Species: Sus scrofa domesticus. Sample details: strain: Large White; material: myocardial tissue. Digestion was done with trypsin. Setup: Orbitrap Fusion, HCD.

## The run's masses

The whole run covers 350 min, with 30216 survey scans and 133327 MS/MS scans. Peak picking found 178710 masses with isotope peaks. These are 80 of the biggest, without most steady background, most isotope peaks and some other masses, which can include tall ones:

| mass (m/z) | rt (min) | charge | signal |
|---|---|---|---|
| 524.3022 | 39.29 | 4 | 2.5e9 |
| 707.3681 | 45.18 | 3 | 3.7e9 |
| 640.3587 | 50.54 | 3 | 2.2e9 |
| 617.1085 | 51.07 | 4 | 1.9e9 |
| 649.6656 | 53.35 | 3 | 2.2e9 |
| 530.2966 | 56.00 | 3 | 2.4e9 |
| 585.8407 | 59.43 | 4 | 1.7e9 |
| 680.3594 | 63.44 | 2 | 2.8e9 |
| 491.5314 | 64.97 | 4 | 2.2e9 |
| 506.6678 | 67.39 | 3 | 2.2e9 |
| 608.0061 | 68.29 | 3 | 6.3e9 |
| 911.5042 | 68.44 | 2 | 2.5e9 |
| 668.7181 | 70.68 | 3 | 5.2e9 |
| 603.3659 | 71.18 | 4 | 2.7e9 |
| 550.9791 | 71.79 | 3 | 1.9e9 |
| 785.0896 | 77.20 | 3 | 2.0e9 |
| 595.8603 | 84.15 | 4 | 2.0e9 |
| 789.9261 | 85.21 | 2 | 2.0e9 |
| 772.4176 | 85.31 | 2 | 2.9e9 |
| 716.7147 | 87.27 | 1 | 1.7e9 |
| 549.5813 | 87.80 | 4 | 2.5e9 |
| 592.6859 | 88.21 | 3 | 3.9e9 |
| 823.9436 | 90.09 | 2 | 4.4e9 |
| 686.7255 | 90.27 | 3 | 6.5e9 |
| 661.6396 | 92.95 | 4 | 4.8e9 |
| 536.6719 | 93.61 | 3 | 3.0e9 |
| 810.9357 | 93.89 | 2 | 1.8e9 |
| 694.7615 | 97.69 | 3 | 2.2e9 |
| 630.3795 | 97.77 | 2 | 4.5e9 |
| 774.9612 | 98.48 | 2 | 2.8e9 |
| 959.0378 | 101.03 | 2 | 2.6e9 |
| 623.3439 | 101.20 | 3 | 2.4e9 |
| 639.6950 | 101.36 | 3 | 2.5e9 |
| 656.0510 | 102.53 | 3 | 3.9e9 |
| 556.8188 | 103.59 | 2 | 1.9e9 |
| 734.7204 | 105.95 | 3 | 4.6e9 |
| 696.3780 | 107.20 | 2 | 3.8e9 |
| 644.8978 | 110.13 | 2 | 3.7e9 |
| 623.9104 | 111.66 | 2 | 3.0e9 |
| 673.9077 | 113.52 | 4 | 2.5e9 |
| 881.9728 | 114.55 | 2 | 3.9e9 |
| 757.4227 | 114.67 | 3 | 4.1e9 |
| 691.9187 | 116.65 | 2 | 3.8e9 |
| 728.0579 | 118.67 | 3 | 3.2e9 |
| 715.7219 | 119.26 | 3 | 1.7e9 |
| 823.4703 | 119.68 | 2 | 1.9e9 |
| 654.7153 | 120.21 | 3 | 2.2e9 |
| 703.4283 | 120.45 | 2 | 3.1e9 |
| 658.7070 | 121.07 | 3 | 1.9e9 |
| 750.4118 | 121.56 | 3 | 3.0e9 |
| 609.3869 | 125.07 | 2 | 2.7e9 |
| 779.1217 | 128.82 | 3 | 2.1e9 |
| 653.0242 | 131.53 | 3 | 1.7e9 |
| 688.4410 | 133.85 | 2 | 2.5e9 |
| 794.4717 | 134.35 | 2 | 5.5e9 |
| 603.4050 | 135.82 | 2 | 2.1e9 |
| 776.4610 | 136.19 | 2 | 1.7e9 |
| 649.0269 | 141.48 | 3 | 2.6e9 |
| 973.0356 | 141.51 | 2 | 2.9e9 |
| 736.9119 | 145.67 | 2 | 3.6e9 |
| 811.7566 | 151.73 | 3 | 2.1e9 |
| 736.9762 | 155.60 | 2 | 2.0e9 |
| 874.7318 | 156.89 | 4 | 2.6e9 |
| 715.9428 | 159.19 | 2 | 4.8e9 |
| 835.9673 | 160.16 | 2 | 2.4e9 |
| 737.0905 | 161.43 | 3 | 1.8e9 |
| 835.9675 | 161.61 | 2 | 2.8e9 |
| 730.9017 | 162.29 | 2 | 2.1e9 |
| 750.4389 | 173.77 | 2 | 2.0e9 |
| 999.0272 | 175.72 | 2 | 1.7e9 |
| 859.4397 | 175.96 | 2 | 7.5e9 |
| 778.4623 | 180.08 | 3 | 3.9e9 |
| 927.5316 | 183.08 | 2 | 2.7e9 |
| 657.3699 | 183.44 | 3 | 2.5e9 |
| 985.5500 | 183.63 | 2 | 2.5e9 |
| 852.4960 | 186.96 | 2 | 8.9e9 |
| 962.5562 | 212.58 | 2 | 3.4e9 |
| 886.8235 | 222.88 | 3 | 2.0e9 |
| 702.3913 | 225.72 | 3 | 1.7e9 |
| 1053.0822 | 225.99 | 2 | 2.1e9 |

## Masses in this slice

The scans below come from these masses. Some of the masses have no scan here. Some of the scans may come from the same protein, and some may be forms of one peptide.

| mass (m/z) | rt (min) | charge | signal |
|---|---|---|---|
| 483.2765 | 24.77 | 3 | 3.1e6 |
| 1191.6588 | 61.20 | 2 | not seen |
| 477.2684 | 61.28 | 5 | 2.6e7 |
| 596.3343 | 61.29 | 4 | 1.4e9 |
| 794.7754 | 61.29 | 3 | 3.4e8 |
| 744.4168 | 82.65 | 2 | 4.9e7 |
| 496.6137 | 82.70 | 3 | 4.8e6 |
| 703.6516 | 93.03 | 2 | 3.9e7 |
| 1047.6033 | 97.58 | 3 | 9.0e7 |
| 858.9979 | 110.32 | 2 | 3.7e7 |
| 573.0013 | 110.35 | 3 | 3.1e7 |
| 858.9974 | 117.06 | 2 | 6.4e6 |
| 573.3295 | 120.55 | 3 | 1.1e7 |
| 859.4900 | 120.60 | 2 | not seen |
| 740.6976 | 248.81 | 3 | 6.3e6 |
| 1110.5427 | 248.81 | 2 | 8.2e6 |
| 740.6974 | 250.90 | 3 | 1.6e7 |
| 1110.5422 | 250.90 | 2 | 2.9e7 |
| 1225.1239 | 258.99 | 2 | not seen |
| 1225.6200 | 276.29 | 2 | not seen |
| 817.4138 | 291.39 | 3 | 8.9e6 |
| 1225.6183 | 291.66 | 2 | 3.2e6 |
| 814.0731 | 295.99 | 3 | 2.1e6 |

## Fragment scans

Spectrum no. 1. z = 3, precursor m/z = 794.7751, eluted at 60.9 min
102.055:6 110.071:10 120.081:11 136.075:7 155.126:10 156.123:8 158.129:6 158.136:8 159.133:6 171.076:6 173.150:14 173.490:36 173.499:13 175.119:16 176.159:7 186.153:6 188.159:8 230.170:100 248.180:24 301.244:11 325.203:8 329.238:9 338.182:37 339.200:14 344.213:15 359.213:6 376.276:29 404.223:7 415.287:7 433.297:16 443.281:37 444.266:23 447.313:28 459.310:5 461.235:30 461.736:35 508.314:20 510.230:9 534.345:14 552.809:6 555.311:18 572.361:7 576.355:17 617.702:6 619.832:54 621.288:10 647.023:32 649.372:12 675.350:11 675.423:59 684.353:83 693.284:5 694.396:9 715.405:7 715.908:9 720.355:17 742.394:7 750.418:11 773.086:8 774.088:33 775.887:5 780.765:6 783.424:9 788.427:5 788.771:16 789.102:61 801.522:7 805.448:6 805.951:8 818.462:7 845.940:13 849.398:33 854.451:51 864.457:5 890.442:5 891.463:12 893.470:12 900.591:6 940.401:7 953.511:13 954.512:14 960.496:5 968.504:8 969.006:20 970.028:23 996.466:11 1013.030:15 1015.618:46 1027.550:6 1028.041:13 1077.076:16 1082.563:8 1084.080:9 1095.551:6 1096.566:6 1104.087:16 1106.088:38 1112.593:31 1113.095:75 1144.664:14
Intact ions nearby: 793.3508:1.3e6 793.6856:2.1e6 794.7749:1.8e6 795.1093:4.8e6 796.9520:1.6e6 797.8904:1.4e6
Interpreted peaks:
| m/z | ion |
|---|---|
| 376.276 | y1 +K[TMT6plex] |
| 447.313 | y2 +A |
| 576.355 | y3 +E |
| 675.423 | y4 +V |
| 953.511 | y6 +YD |
| 555.311 | y7++ +R |
| 619.832 | y8++ +E |
| 684.353 | y9++ +E |
| 970.028 | y12++ +K[TMT6plex]VD |
| 647.023 | y12+++ |
| 1027.550 | y13++ +D |
| 329.238 | b1 +[TMT6plex]-V |
| 444.266 | b2 +D |
| 801.522 | b3 +K[TMT6plex] |
| 900.591 | b4 +V |
| 1015.618 | b5 +D |
| 508.314 | b5++ |
| 1144.664 | b6 +E |
| 715.405 | b8++ +ER |
| 854.451 | b10++ +YD |
| 968.504 | b12++ +VE |
| 675.350 | y9-H2O++ |
| 788.427 | b9-NH3++ |
| 845.940 | b10-NH3++ |
| 301.244 | a1 |
| 788.771 | prec-H2O+++ |
| 789.102 | prec-NH3+++ |
| 572.361 | internal DK[TMT6plex]V |
| 102.055 | Imm-E |
| 136.075 | Imm-Y |
| 230.170 | cleaved tag |
| 715.908 | b8++ 13C |
| 954.512 | y6 13C |
Possible peptides: {"[TMT6plex]-VDK[TMT6plex]VDEERYDVEAK[TMT6plex]": "99%"}

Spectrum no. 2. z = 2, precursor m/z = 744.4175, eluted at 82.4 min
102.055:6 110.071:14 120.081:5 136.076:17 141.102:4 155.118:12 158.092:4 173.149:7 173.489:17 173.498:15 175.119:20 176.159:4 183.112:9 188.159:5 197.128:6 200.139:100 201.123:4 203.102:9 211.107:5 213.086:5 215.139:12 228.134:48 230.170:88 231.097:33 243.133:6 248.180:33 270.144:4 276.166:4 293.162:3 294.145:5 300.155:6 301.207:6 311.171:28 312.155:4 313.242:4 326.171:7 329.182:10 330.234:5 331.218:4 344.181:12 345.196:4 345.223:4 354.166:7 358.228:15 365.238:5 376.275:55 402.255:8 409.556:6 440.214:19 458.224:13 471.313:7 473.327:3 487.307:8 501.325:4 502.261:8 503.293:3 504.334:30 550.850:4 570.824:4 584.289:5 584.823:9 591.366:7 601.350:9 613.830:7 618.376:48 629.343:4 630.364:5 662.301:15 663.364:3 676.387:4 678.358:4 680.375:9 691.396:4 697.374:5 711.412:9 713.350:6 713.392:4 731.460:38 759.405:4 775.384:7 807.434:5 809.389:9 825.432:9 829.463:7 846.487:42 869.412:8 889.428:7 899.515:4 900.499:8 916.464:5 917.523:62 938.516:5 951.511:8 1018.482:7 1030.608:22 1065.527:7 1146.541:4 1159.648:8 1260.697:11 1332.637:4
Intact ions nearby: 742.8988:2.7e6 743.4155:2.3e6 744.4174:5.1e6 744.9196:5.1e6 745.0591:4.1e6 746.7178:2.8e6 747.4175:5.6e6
Interpreted peaks:
| m/z | ion |
|---|---|
| 376.275 | y1 +K[TMT6plex] |
| 504.334 | y2 +Q |
| 618.376 | y3 +N |
| 731.460 | y4 +L |
| 846.487 | y5 +D |
| 917.523 | y6 +A |
| 1030.608 | y7 +I |
| 1159.648 | y8 +E |
| 1260.697 | y9 +T |
| 228.134 | b2 +NI |
| 329.182 | b3 +T |
| 458.224 | b4 +E |
| 487.307 | y2-NH3 |
| 601.350 | y3-NH3 |
| 829.463 | y5-NH3 |
| 899.515 | y6-H2O |
| 900.499 | y6-NH3 |
| 211.107 | b2-NH3 |
| 311.171 | b3-H2O |
| 312.155 | b3-NH3 |
| 440.214 | b4-H2O |
| 200.139 | a2 |
| 197.128 | internal IT-H2O |
| 203.102 | internal TE-CO |
| 213.086 | internal TE-H2O |
| 215.139 | internal IT |
| 231.097 | internal TE |
| 243.133 | internal EI |
| 300.155 | internal IAD |
| 326.171 | internal ITE-H2O |
| 344.181 | internal ITE |
| 102.055 | Imm-E |
| 230.170 | cleaved tag |
Possible peptides: {"NITEIADLNQK[TMT6plex]": "99%"}

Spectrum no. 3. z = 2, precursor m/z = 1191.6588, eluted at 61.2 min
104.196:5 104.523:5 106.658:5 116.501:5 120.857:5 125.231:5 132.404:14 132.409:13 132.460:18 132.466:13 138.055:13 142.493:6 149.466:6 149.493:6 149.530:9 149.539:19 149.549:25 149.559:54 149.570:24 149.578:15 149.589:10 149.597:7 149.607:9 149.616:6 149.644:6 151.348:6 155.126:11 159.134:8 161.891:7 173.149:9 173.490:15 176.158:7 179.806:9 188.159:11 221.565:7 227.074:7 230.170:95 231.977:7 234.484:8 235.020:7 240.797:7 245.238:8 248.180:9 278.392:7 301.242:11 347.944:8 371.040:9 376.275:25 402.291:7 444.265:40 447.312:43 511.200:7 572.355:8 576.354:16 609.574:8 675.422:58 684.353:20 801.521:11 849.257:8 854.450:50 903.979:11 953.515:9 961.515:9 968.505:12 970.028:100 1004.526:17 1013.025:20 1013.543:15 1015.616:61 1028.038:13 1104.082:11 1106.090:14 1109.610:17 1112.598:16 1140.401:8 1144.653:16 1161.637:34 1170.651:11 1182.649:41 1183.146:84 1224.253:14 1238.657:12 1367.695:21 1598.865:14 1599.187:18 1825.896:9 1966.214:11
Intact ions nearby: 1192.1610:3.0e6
The same neutral mass as scan 1, in a different charge state and at about the same time. The peaks in common include that scan's b12++, y1, y2, y3, y4, y6, y9++ and y12++.
Interpreted peaks:
| m/z | ion |
|---|---|
| 376.275 | y1 +K[TMT6plex] |
| 447.312 | y2 +A |
| 576.354 | y3 +E |
| 675.422 | y4 +V |
| 953.515 | y6 +YD |
| 1109.610 | y7 +R |
| 1238.657 | y8 +E |
| 1367.695 | y9 +E |
| 684.353 | y9++ |
| 970.028 | y12++ +K[TMT6plex]VD |
| 444.265 | b2 +[TMT6plex]-VD |
| 801.521 | b3 +K[TMT6plex] |
| 1015.616 | b5 +VD |
| 1144.653 | b6 +E |
| 854.450 | b10++ |
| 903.979 | b11++ +V |
| 968.505 | b12++ +E |
| 961.515 | y12-NH3++ |
| 301.242 | a1 |
| 1182.649 | prec-H2O++ |
| 1183.146 | prec-NH3++ |
| 572.355 | internal DK[TMT6plex]V |
| 230.170 | cleaved tag |
Possible peptides: {"[TMT6plex]-VDK[TMT6plex]VDEERYDVEAK[TMT6plex]": "99%"}

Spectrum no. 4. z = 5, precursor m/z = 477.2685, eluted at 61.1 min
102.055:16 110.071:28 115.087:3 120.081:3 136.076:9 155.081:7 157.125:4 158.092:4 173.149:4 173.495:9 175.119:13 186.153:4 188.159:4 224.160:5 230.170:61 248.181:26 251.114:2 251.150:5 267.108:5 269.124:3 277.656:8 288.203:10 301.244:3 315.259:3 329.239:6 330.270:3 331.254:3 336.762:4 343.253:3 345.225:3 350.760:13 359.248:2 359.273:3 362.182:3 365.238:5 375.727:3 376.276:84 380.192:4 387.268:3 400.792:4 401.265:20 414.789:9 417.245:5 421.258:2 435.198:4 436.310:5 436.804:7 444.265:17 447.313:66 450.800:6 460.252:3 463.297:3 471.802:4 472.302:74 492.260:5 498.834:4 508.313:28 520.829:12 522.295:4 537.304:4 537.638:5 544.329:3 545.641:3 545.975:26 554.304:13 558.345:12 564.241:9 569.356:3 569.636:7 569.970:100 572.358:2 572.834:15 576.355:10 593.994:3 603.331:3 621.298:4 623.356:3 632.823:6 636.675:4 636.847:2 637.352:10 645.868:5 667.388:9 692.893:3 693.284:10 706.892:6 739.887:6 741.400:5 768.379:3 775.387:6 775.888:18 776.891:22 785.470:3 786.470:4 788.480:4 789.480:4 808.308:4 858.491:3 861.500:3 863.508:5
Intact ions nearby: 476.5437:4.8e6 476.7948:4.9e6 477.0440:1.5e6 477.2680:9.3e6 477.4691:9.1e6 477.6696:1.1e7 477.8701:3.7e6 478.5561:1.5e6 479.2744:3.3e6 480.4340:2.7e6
Same neutral mass as scan 1, at another charge and at about the same time. Shared peaks include scan 1's b1, b2, b5++, y1, y2 and y3.
Interpreted peaks:
| m/z | ion |
|---|---|
| 376.276 | y1 +K[TMT6plex] |
| 447.313 | y2 +A |
| 224.160 | y2++ |
| 576.355 | y3 +E |
| 329.239 | b1 +[TMT6plex]-V |
| 444.265 | b2 +D |
| 401.265 | b3++ +K[TMT6plex] |
| 450.800 | b4++ +V |
| 508.313 | b5++ +D |
| 572.834 | b6++ +E |
| 637.352 | b7++ +E |
| 569.970 | b10+++ +RYD |
| 359.248 | y1-NH3 |
| 558.345 | y3-H2O |
| 706.892 | b8-NH3++ |
| 301.244 | a1 |
| 435.198 | internal RYD |
| 564.241 | internal ERYD |
| 572.358 | internal DK[TMT6plex]V |
| 102.055 | Imm-E |
| 136.076 | Imm-Y |
| 230.170 | cleaved tag |
Possible peptides: {"[TMT6plex]-VDK[TMT6plex]VDEERYDVEAK[TMT6plex]": "99%"}
Likely also present: [TMT6plex]-LK[TMT6plex]QDPPVIHELR, 4+, precursor 476.54. Ions: y1 175.119, y2 288.203, y3 417.245, y4 554.304, y5 667.388, y7 863.508

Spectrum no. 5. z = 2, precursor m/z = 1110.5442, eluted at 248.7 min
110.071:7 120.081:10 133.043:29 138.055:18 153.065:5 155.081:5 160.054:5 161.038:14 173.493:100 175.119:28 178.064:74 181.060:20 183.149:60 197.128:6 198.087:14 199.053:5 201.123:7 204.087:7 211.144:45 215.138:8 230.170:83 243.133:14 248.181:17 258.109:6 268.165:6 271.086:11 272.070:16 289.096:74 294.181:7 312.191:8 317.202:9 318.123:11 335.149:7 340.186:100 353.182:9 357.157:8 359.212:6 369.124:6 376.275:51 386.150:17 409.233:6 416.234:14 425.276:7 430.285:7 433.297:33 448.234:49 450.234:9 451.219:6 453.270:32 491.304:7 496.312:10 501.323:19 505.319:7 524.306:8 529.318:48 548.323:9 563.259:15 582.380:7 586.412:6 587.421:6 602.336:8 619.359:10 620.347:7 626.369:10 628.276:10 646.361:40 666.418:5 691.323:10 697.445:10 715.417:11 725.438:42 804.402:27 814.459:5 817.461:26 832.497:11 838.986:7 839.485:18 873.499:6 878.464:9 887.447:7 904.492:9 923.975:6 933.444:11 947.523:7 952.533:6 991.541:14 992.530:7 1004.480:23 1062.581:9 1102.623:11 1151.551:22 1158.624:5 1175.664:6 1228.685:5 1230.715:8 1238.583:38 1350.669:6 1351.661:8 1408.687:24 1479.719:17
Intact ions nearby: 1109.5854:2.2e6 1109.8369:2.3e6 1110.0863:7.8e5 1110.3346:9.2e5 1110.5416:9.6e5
Interpreted peaks:
| m/z | ion |
|---|---|
| 175.119 | y1 +R |
| 335.149 | y2 +C[Carbamidomethyl] |
| 448.234 | y3 +L |
| 563.259 | y4 +D |
| 691.323 | y5 +Q |
| 804.402 | y6 +L |
| 933.444 | y7 +E |
| 1004.480 | y8 +A |
| 1151.551 | y9 +F |
| 1238.583 | y10 +S |
| 1351.661 | y11 +L |
| 1408.687 | y12 +G |
| 1479.719 | y13 +A |
| 289.096 | b2 +C[Carbamidomethyl]Q |
| 386.150 | b3 +P |
| 628.276 | b5 +LE |
| 318.123 | y2-NH3 |
| 271.086 | b2-H2O |
| 272.070 | b2-NH3 |
| 369.124 | b3-NH3 |
| 133.043 | a1 |
| 340.186 | internal PLE |
| 453.270 | internal PLEL |
| 524.306 | internal PLELA |
| 120.081 | Imm-F |
Possible peptides: {"C[Carbamidomethyl]QPLELAGLSFAELQDLC[Carbamidomethyl]R": "99%"}

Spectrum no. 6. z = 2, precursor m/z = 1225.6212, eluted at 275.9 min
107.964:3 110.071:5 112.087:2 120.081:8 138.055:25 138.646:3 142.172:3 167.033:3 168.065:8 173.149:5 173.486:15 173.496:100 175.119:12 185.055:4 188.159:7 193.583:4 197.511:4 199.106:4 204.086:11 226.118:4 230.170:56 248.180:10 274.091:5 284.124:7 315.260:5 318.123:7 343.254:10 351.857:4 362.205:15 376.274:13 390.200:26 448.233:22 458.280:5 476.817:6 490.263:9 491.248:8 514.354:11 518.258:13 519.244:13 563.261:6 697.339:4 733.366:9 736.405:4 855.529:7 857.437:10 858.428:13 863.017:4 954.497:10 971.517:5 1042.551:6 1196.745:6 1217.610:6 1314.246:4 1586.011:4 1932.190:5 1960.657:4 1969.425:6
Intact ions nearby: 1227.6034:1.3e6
Against scan 5, the neutral mass is about 230.15 Da heavier. Shared peaks include that scan's y1, y3 and y4. Shifted by that mass: that scan's b2 to 519.244, b5 to 858.428.
Interpreted peaks:
| m/z | ion |
|---|---|
| 175.119 | y1 +R |
| 448.233 | y3 +LC[Carbamidomethyl] |
| 563.261 | y4 +D |
| 390.200 | b1 +[TMT6plex]-C[Carbamidomethyl] |
| 519.244 | b2 +Q[Deamidated] |
| 858.428 | b5 +PLE |
| 971.517 | b6 +L |
| 1042.551 | b7 +A |
| 318.123 | y2-NH3 |
| 362.205 | a1 |
| 491.248 | a2 |
| 112.087 | Imm-R-NH3 |
| 120.081 | Imm-F |
| 230.170 | cleaved tag |
Possible peptides: {"[TMT6plex]-C[Carbamidomethyl]Q[Deamidated]PLELAGLSFAELQDLC[Carbamidomethyl]R": "80%"}

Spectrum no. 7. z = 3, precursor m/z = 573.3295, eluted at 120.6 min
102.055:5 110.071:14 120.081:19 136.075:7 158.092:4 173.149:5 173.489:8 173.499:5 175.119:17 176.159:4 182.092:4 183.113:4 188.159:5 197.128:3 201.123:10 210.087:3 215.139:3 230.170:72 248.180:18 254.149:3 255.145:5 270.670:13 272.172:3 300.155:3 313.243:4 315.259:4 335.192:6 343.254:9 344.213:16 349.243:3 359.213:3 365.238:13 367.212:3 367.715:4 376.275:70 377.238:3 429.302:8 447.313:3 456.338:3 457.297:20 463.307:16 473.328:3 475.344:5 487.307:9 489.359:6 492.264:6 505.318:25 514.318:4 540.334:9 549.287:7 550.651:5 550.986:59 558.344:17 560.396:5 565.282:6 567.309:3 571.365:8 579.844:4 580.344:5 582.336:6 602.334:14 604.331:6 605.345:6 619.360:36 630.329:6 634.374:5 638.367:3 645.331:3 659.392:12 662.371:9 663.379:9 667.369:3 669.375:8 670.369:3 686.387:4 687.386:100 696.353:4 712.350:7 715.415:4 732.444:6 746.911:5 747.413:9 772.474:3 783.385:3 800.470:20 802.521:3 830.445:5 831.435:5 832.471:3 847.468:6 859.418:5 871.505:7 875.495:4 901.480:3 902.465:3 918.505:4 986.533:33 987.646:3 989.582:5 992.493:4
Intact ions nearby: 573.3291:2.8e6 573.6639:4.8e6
Interpreted peaks:
| m/z | ion |
|---|---|
| 376.275 | y1 +K[TMT6plex] |
| 505.318 | y2 +Q[Deamidated] |
| 619.360 | y3 +N |
| 732.444 | y4 +L |
| 847.468 | y5 +D |
| 918.505 | y6 +A |
| 344.213 | b1 +[TMT6plex]-N |
| 457.297 | b2 +I |
| 558.344 | b3 +T |
| 687.386 | b4 +E |
| 800.470 | b5 +I |
| 871.505 | b6 +A |
| 986.533 | b7 +D |
| 487.307 | y2-H2O |
| 602.334 | y3-NH3 |
| 715.415 | y4-NH3 |
| 830.445 | y5-NH3 |
| 901.480 | y6-NH3 |
| 540.334 | b3-H2O |
| 669.375 | b4-H2O |
| 429.302 | a2 |
| 659.392 | a4 |
| 772.474 | a5 |
| 197.128 | internal IT-H2O |
| 215.139 | internal IT |
| 300.155 | internal IAD |
| 102.055 | Imm-E |
| 230.170 | cleaved tag |
Possible peptides: {"[TMT6plex]-NITEIADLNQ[Deamidated]K[TMT6plex]": "99%"}

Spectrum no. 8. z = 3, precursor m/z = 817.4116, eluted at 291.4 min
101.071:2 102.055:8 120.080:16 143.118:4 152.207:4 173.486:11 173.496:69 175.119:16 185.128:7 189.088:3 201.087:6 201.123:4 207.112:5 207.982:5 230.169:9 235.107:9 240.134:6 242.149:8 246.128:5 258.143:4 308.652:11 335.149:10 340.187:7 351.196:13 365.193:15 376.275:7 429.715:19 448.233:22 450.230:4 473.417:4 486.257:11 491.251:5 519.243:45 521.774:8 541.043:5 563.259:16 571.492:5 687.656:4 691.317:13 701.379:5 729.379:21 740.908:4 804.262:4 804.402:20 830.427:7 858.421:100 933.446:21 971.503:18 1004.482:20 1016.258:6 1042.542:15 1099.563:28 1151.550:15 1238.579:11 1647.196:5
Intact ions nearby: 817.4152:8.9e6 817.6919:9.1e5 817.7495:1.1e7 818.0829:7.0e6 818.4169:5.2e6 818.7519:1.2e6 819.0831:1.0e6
Compared with scan 5, this peptide measures about 230.14 Da heavier. Recurring here: scan 5's y3, y4, y5, y6, y7, y8, y9 and y10. Shifted by that mass: scan 5's b2 to 519.243, b5 to 858.421.
Interpreted peaks:
| m/z | ion |
|---|---|
| 175.119 | y1 +R |
| 335.149 | y2 +C[Carbamidomethyl] |
| 448.233 | y3 +L |
| 563.259 | y4 +D |
| 691.317 | y5 +Q |
| 804.402 | y6 +L |
| 933.446 | y7 +E |
| 1004.482 | y8 +A |
| 1151.550 | y9 +F |
| 1238.579 | y10 +S |
| 519.243 | b2 +[TMT6plex]-C[Carbamidomethyl]Q[Deamidated] |
| 729.379 | b4 +PL |
| 858.421 | b5 +E |
| 971.503 | b6 +L |
| 1042.542 | b7 +A |
| 1099.563 | b8 +G |
| 491.251 | a2 |
| 830.427 | a5 |
| 185.128 | internal LA |
| 201.087 | internal AE |
| 201.123 | internal LS |
| 207.112 | internal SF-CO |
| 235.107 | internal SF |
| 240.134 | internal GLS-H2O |
| 242.149 | internal LQ |
| 258.143 | internal GLS |
| 340.187 | internal Q[Deamidated]PL |
| 101.071 | Imm-Q |
| 102.055 | Imm-E |
| 120.080 | Imm-F |
| 230.169 | cleaved tag |
Possible peptides: {"[TMT6plex]-C[Carbamidomethyl]Q[Deamidated]PLELAGLSFAELQDLC[Carbamidomethyl]R": "99%"}

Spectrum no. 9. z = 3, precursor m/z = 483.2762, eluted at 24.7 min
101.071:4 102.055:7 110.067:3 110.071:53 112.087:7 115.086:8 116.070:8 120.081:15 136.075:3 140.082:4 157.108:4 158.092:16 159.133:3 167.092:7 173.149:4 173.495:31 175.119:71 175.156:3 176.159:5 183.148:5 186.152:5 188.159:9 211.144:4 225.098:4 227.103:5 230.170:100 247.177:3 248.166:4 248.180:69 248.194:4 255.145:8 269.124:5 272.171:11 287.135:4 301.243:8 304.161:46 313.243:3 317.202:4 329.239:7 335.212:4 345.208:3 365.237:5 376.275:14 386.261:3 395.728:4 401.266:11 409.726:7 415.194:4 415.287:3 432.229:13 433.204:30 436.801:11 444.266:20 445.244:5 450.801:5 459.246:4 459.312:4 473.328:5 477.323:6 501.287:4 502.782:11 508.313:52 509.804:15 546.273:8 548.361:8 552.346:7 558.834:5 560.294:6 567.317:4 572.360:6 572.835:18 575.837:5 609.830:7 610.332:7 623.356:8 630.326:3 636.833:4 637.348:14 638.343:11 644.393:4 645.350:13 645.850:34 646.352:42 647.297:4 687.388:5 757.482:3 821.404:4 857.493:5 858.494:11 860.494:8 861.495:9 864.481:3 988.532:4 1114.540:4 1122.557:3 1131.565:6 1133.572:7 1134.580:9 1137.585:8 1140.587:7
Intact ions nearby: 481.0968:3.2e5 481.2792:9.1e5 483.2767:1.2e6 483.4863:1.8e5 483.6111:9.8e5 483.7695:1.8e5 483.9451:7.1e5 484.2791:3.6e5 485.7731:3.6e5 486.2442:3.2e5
Relative to scan 3, this peptide measures about 934.50 Da lighter. Recurring here: scan 3's b2. Moved by the same mass, divided by the ion's charge: scan 3's y7 to 175.119 (y1 here), y8 to 304.161 (y2 here), y9 to 433.204 (y3 here), y12++ to 502.782 (y6++ here).
Interpreted peaks:
| m/z | ion |
|---|---|
| 175.119 | y1 +R |
| 304.161 | y2 +E |
| 433.204 | y3 +E |
| 647.297 | y5 +VD |
| 502.782 | y6++ +K[TMT6plex] |
| 560.294 | y7++ +D |
| 329.239 | b1 +[TMT6plex]-V |
| 444.266 | b2 +D |
| 401.266 | b3++ +K[TMT6plex] |
| 450.801 | b4++ +V |
| 508.313 | b5++ +D |
| 572.835 | b6++ +E |
| 637.348 | b7++ +E |
| 157.108 | y1-H2O |
| 158.092 | y1-NH3 |
| 287.135 | y2-NH3 |
| 415.194 | y3-H2O |
| 301.243 | a1 |
| 572.360 | internal DK[TMT6plex]V |
| 687.388 | internal DK[TMT6plex]VD |
| 102.055 | Imm-E |
| 112.087 | Imm-R-NH3 |
| 230.170 | cleaved tag |
Possible peptides: {"[TMT6plex]-VDK[TMT6plex]VDEER": "99%"}

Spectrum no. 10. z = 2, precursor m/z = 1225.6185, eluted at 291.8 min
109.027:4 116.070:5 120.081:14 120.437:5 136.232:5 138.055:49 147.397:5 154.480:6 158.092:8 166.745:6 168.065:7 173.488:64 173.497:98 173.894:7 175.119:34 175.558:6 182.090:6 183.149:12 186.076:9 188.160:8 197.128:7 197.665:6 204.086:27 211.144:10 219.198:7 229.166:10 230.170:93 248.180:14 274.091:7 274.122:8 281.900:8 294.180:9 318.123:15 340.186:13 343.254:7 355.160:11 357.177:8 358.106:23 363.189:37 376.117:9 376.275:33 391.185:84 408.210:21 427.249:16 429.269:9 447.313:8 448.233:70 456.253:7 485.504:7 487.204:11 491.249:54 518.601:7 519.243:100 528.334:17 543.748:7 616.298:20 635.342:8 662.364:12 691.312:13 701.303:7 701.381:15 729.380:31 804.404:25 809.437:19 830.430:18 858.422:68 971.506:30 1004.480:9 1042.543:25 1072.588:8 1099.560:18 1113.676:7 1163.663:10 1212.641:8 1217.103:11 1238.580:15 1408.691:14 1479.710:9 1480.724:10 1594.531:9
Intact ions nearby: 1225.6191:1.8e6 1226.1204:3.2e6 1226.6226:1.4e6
The same neutral mass as scan 8, at another charge and at about the same time. The peaks in common include that scan's b7, b8, y1, y3, y5, y6, y8 and y10.
Interpreted peaks:
| m/z | ion |
|---|---|
| 175.119 | y1 +R |
| 448.233 | y3 +LC[Carbamidomethyl] |
| 691.312 | y5 +QD |
| 804.404 | y6 +L |
| 1004.480 | y8 +AE |
| 1238.580 | y10 +SF |
| 1408.691 | y12 +GL |
| 1479.710 | y13 +A |
| 519.243 | b2 +[TMT6plex]-C[Carbamidomethyl]Q[Deamidated] |
| 616.298 | b3 +P |
| 729.380 | b4 +L |
| 858.422 | b5 +E |
| 971.506 | b6 +L |
| 1042.543 | b7 +A |
| 1099.560 | b8 +G |
| 1212.641 | b9 +L |
| 158.092 | y1-NH3 |
| 318.123 | y2-NH3 |
| 491.249 | a2 |
| 701.381 | a4 |
| 830.430 | a5 |
| 1217.103 | prec-NH3++ |
| 340.186 | internal Q[Deamidated]PL |
| 357.177 | internal LQD |
| 120.081 | Imm-F |
| 230.170 | cleaved tag |
| 1480.724 | y13 13C |
Possible peptides: {"[TMT6plex]-C[Carbamidomethyl]Q[Deamidated]PLELAGLSFAELQDLC[Carbamidomethyl]R": "99%"}

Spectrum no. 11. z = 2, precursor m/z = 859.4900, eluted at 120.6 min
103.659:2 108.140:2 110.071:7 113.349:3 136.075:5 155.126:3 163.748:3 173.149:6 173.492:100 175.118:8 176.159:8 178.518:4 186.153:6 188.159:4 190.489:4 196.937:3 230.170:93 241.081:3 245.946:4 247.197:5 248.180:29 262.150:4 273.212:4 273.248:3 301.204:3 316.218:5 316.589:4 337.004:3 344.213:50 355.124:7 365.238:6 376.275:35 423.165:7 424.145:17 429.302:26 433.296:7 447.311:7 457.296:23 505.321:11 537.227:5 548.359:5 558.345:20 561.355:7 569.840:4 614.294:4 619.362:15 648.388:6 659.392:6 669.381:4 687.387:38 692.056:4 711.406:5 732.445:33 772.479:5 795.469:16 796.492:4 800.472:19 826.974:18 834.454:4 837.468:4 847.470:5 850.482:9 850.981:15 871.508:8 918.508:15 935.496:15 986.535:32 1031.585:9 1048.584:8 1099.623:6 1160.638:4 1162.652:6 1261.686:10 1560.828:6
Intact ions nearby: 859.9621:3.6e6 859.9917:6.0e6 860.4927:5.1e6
Same neutral mass as scan 7, at another charge and at about the same time. The peaks in common include scan 7's b6, b7, y1, y2, y3, y4, y5 and y6.
Interpreted peaks:
| m/z | ion |
|---|---|
| 376.275 | y1 +K[TMT6plex] |
| 505.321 | y2 +Q[Deamidated] |
| 619.362 | y3 +N |
| 732.445 | y4 +L |
| 847.470 | y5 +D |
| 918.508 | y6 +A |
| 1031.585 | y7 +I |
| 1160.638 | y8 +E |
| 1261.686 | y9 +T |
| 344.213 | b1 +[TMT6plex]-N |
| 457.296 | b2 +I |
| 558.345 | b3 +T |
| 687.387 | b4 +E |
| 800.472 | b5 +I |
| 871.508 | b6 +A |
| 986.535 | b7 +D |
| 1099.623 | b8 +L |
| 669.381 | b4-H2O |
| 316.218 | a1 |
| 429.302 | a2 |
| 659.392 | a4 |
| 772.479 | a5 |
| 850.482 | prec-H2O++ |
| 850.981 | prec-NH3++ |
| 230.170 | cleaved tag |
Possible peptides: {"[TMT6plex]-NITEIADLNQ[Deamidated]K[TMT6plex]": "98%"}

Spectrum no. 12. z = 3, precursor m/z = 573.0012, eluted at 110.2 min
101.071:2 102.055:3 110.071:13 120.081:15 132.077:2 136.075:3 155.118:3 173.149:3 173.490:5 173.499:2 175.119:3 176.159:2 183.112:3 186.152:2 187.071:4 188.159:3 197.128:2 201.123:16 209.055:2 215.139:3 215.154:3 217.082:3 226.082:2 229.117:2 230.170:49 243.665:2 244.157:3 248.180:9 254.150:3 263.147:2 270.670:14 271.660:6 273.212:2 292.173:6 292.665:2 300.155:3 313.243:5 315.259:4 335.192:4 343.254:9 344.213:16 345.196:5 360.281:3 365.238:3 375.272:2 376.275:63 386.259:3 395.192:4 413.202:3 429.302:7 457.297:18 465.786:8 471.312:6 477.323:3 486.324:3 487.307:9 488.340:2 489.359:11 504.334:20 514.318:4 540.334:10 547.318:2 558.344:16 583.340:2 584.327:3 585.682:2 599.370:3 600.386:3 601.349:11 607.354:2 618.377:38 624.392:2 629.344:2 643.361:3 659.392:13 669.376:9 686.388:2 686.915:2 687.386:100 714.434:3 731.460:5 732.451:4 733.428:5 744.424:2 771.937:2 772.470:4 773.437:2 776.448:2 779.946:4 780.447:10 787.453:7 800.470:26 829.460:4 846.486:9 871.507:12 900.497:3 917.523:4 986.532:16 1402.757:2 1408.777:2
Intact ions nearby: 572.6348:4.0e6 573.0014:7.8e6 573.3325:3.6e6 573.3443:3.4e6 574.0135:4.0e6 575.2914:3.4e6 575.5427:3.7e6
Against scan 2, this peptide measures about 229.16 Da heavier. Shared peaks include that scan's y1, y2, y3, y4, y5 and y6. Moved by the same mass: that scan's b2 to 457.297, b3 to 558.344, b4 to 687.386.
Interpreted peaks:
| m/z | ion |
|---|---|
| 376.275 | y1 +K[TMT6plex] |
| 504.334 | y2 +Q |
| 618.377 | y3 +N |
| 731.460 | y4 +L |
| 846.486 | y5 +D |
| 917.523 | y6 +A |
| 344.213 | b1 +[TMT6plex]-N |
| 457.297 | b2 +I |
| 558.344 | b3 +T |
| 687.386 | b4 +E |
| 800.470 | b5 +I |
| 871.507 | b6 +A |
| 986.532 | b7 +D |
| 486.324 | y2-H2O |
| 487.307 | y2-NH3 |
| 244.157 | y2-NH3++ |
| 601.349 | y3-NH3 |
| 714.434 | y4-NH3 |
| 829.460 | y5-NH3 |
| 900.497 | y6-NH3 |
| 540.334 | b3-H2O |
| 669.376 | b4-H2O |
| 429.302 | a2 |
| 659.392 | a4 |
| 772.470 | a5 |
| 187.071 | internal AD |
| 197.128 | internal IT-H2O |
| 201.123 | internal DL-CO |
| 215.139 | internal IT |
| 229.117 | internal DL |
| 300.155 | internal IAD |
| 101.071 | Imm-Q |
| 102.055 | Imm-E |
| 230.170 | cleaved tag |
Possible peptides: {"[TMT6plex]-NITEIADLNQK[TMT6plex]": "99%"}

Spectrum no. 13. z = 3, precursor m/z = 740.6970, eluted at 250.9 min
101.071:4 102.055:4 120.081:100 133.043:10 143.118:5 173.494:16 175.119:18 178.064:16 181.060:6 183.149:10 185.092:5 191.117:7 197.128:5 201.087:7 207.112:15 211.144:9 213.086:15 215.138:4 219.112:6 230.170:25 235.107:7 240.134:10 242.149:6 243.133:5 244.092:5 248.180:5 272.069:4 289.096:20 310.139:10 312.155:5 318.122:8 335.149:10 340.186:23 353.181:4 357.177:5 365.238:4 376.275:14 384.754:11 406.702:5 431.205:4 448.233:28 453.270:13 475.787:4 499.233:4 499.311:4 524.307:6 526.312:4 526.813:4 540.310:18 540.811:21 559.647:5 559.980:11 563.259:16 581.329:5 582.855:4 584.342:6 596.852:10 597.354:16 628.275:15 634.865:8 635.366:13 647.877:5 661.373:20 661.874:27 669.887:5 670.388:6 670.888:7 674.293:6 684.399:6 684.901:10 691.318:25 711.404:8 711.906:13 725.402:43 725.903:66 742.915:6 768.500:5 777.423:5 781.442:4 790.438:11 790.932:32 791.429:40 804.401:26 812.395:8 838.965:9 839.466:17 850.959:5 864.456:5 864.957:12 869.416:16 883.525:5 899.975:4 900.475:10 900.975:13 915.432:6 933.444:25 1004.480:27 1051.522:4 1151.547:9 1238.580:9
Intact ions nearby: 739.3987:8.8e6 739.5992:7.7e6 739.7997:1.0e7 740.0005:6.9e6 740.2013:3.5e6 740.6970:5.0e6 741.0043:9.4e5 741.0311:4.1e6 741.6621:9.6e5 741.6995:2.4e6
Same neutral mass as scan 5, in a different charge state, but 2 min later. Shared peaks include scan 5's y3, y4, y5, y6, y7, y8, y9 and y10.
Interpreted peaks:
| m/z | ion |
|---|---|
| 175.119 | y1 +R |
| 335.149 | y2 +C[Carbamidomethyl] |
| 448.233 | y3 +L |
| 563.259 | y4 +D |
| 691.318 | y5 +Q |
| 804.401 | y6 +L |
| 933.444 | y7 +E |
| 1004.480 | y8 +A |
| 1151.547 | y9 +F |
| 1238.580 | y10 +S |
| 289.096 | b2 +C[Carbamidomethyl]Q |
| 499.233 | b4 +PL |
| 628.275 | b5 +E |
| 812.395 | b7 +LA |
| 869.416 | b8 +G |
| 318.122 | y2-NH3 |
| 431.205 | y3-NH3 |
| 674.293 | y5-NH3 |
| 915.432 | y7-H2O |
| 272.069 | b2-NH3 |
| 1051.522 | b10-H2O |
| 133.043 | a1 |
| 242.149 | internal LAG |
| 340.186 | internal PLE |
| 357.177 | internal LQD |
| 453.270 | internal PLEL |
| 524.307 | internal PLELA |
| 581.329 | internal PLELAG |
| 101.071 | Imm-Q |
| 102.055 | Imm-E |
| 120.081 | Imm-F |
Possible peptides: {"C[Carbamidomethyl]QPLELAGLSFAELQDLC[Carbamidomethyl]R": "99%"}

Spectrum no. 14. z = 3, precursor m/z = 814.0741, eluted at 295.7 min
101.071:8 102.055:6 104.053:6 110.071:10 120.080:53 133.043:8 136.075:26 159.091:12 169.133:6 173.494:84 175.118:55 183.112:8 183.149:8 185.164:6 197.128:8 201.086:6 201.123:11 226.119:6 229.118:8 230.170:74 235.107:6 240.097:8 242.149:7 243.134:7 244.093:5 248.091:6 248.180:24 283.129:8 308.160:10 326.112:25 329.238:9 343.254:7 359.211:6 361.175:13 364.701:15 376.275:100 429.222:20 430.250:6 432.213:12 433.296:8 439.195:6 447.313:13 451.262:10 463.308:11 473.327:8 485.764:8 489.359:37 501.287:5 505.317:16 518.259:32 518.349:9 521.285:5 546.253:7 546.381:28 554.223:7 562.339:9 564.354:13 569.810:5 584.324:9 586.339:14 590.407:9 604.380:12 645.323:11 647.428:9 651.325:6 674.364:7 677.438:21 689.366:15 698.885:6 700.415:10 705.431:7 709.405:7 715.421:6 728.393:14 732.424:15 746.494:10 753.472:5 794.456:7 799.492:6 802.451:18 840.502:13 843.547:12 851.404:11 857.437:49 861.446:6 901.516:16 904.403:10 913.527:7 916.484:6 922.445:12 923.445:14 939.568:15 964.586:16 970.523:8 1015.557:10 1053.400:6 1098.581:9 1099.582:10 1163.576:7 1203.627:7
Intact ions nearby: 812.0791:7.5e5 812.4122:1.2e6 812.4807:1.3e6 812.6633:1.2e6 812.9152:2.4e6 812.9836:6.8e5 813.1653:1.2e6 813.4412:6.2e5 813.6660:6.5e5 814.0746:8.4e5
Interpreted peaks:
| m/z | ion |
|---|---|
| 175.118 | y1 +R |
| 326.112 | y2 +C[Trioxidation] |
| 439.195 | y3 +L |
| 554.223 | y4 +D |
| 518.259 | b2 +[TMT6plex]-C[Carbamidomethyl]Q |
| 728.393 | b4 +PL |
| 857.437 | b5 +E |
| 970.523 | b6 +L |
| 1098.581 | b8 +AG |
| 101.071 | Imm-Q |
| 102.055 | Imm-E |
| 120.080 | Imm-F |
| 133.043 | Imm-C(cam) |
| 230.170 | cleaved tag |
| 1099.582 | b8 13C |
Possible peptides: {"[TMT6plex]-C[Carbamidomethyl]QPLELAGLSFAELQDLC[Trioxidation]R": "90%"}

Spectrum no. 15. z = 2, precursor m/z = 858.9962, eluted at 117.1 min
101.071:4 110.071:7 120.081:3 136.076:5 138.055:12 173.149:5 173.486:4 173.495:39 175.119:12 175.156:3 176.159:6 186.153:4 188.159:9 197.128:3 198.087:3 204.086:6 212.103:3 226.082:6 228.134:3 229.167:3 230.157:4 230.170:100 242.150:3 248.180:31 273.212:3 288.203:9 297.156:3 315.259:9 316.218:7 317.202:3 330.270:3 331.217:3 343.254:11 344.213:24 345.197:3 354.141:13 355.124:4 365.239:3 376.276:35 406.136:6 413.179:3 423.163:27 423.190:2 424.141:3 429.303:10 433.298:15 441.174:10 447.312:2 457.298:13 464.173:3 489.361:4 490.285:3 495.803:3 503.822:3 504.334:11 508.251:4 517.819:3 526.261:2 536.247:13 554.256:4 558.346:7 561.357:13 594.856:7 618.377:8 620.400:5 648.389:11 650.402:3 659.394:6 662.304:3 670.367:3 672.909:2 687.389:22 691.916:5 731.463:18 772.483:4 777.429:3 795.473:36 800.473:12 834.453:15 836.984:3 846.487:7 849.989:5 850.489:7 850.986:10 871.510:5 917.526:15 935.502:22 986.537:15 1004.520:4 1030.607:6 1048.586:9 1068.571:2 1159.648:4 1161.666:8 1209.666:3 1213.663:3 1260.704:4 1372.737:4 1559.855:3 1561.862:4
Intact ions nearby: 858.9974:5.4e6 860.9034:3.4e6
Same neutral mass as scan 12, at another charge, but 7 min later. The peaks in common include scan 12's b6, b7, y1, y2, y3, y4, y5 and y6.
Interpreted peaks:
| m/z | ion |
|---|---|
| 376.276 | y1 +K[TMT6plex] |
| 504.334 | y2 +Q |
| 618.377 | y3 +N |
| 731.463 | y4 +L |
| 846.487 | y5 +D |
| 917.526 | y6 +A |
| 1030.607 | y7 +I |
| 1159.648 | y8 +E |
| 1260.704 | y9 +T |
| 344.213 | b1 +[TMT6plex]-N |
| 457.298 | b2 +I |
| 558.346 | b3 +T |
| 687.389 | b4 +E |
| 800.473 | b5 +I |
| 871.510 | b6 +A |
| 986.537 | b7 +D |
| 1213.663 | b9 +LN |
| 670.367 | b4-NH3 |
| 316.218 | a1 |
| 429.303 | a2 |
| 659.394 | a4 |
| 849.989 | prec-H2O++ |
| 850.489 | prec-NH3++ |
| 101.071 | Imm-Q |
| 230.170 | cleaved tag |
| 850.986 | prec-NH3++ 13C |
Possible peptides: {"[TMT6plex]-NITEIADLNQK[TMT6plex]": "99%"}

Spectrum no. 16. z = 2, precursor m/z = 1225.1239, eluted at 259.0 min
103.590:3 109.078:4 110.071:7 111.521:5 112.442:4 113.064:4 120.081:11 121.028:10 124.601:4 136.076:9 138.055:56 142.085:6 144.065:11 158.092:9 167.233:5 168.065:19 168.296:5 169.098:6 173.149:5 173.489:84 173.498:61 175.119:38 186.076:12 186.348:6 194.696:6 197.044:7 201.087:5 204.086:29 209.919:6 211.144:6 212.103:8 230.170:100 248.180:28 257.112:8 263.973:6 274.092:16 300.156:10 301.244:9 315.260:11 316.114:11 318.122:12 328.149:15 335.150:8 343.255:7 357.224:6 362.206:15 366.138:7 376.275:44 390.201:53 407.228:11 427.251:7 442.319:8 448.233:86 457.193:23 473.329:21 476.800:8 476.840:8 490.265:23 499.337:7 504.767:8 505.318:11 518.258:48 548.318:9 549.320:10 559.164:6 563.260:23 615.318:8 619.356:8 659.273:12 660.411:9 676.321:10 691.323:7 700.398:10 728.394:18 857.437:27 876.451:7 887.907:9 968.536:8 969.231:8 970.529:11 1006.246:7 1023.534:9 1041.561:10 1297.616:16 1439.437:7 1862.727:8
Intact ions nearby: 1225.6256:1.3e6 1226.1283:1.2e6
Compared with scan 5, this peptide measures about 229.16 Da heavier. Shared peaks include that scan's y1, y2, y3, y4 and y5. Moved by the same mass: scan 5's b2 to 518.258, b3 to 615.318, b5 to 857.437.
Interpreted peaks:
| m/z | ion |
|---|---|
| 175.119 | y1 +R |
| 335.150 | y2 +C[Carbamidomethyl] |
| 448.233 | y3 +L |
| 563.260 | y4 +D |
| 691.323 | y5 +Q |
| 390.201 | b1 +[TMT6plex]-C[Carbamidomethyl] |
| 518.258 | b2 +Q |
| 615.318 | b3 +P |
| 728.394 | b4 +L |
| 857.437 | b5 +E |
| 970.529 | b6 +L |
| 1041.561 | b7 +A |
| 158.092 | y1-NH3 |
| 318.122 | y2-NH3 |
| 362.206 | a1 |
| 490.265 | a2 |
| 700.398 | a4 |
| 120.081 | Imm-F |
| 230.170 | cleaved tag |
Possible peptides: {"[TMT6plex]-C[Carbamidomethyl]QPLELAGLSFAELQDLC[Carbamidomethyl]R": "99%"}

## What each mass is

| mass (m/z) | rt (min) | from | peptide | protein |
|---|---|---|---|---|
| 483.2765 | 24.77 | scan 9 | [TMT6plex]-VDK[TMT6plex]VDEER | TNNI3 |
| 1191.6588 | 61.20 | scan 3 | [TMT6plex]-VDK[TMT6plex]VDEERYDVEAK[TMT6plex] | TNNI3 |
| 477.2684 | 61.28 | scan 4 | [TMT6plex]-VDK[TMT6plex]VDEERYDVEAK[TMT6plex] | TNNI3 |
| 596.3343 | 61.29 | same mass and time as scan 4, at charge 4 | [TMT6plex]-VDK[TMT6plex]VDEERYDVEAK[TMT6plex] | TNNI3 |
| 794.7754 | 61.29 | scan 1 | [TMT6plex]-VDK[TMT6plex]VDEERYDVEAK[TMT6plex] | TNNI3 |
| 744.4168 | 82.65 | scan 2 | NITEIADLNQK[TMT6plex] | TNNI3 |
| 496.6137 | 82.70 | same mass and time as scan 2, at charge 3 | NITEIADLNQK[TMT6plex] | TNNI3 |
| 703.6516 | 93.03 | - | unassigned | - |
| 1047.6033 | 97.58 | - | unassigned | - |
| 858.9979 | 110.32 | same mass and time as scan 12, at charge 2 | [TMT6plex]-NITEIADLNQK[TMT6plex] | TNNI3 |
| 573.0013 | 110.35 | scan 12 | [TMT6plex]-NITEIADLNQK[TMT6plex] | TNNI3 |
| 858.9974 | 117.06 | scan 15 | [TMT6plex]-NITEIADLNQK[TMT6plex] | TNNI3 |
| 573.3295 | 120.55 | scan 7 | [TMT6plex]-NITEIADLNQ[Deamidated]K[TMT6plex] | TNNI3 |
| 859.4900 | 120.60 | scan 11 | [TMT6plex]-NITEIADLNQ[Deamidated]K[TMT6plex] | TNNI3 |
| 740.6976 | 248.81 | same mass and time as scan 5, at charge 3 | C[Carbamidomethyl]QPLELAGLSFAELQDLC[Carbamidomethyl]R | TNNI3 |
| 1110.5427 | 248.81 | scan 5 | C[Carbamidomethyl]QPLELAGLSFAELQDLC[Carbamidomethyl]R | TNNI3 |
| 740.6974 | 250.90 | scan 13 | C[Carbamidomethyl]QPLELAGLSFAELQDLC[Carbamidomethyl]R | TNNI3 |
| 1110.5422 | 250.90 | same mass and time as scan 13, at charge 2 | C[Carbamidomethyl]QPLELAGLSFAELQDLC[Carbamidomethyl]R | TNNI3 |
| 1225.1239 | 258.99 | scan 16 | [TMT6plex]-C[Carbamidomethyl]QPLELAGLSFAELQDLC[Carbamidomethyl]R | TNNI3 |
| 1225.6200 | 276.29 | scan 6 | [TMT6plex]-C[Carbamidomethyl]Q[Deamidated]PLELAGLSFAELQDLC[Carbamidomethyl]R (uncertain) | TNNI3, if the peptide is right |
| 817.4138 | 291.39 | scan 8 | [TMT6plex]-C[Carbamidomethyl]Q[Deamidated]PLELAGLSFAELQDLC[Carbamidomethyl]R | TNNI3 |
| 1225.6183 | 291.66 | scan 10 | [TMT6plex]-C[Carbamidomethyl]Q[Deamidated]PLELAGLSFAELQDLC[Carbamidomethyl]R | TNNI3 |
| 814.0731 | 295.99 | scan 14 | [TMT6plex]-C[Carbamidomethyl]QPLELAGLSFAELQDLC[Trioxidation]R | TNNI3 |

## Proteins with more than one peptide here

- Scans 1, 2, 3, 4, 5, 7, 8, 9, 10, 11, 12, 13, 14, 15 and 16: 4 peptides of Troponin I, cardiac muscle (TNNI3, A0A8D1N9E9). These scans cover residues 143-161, 167-180 and 184-194 of its 273 residues. Scan 6 may belong here too.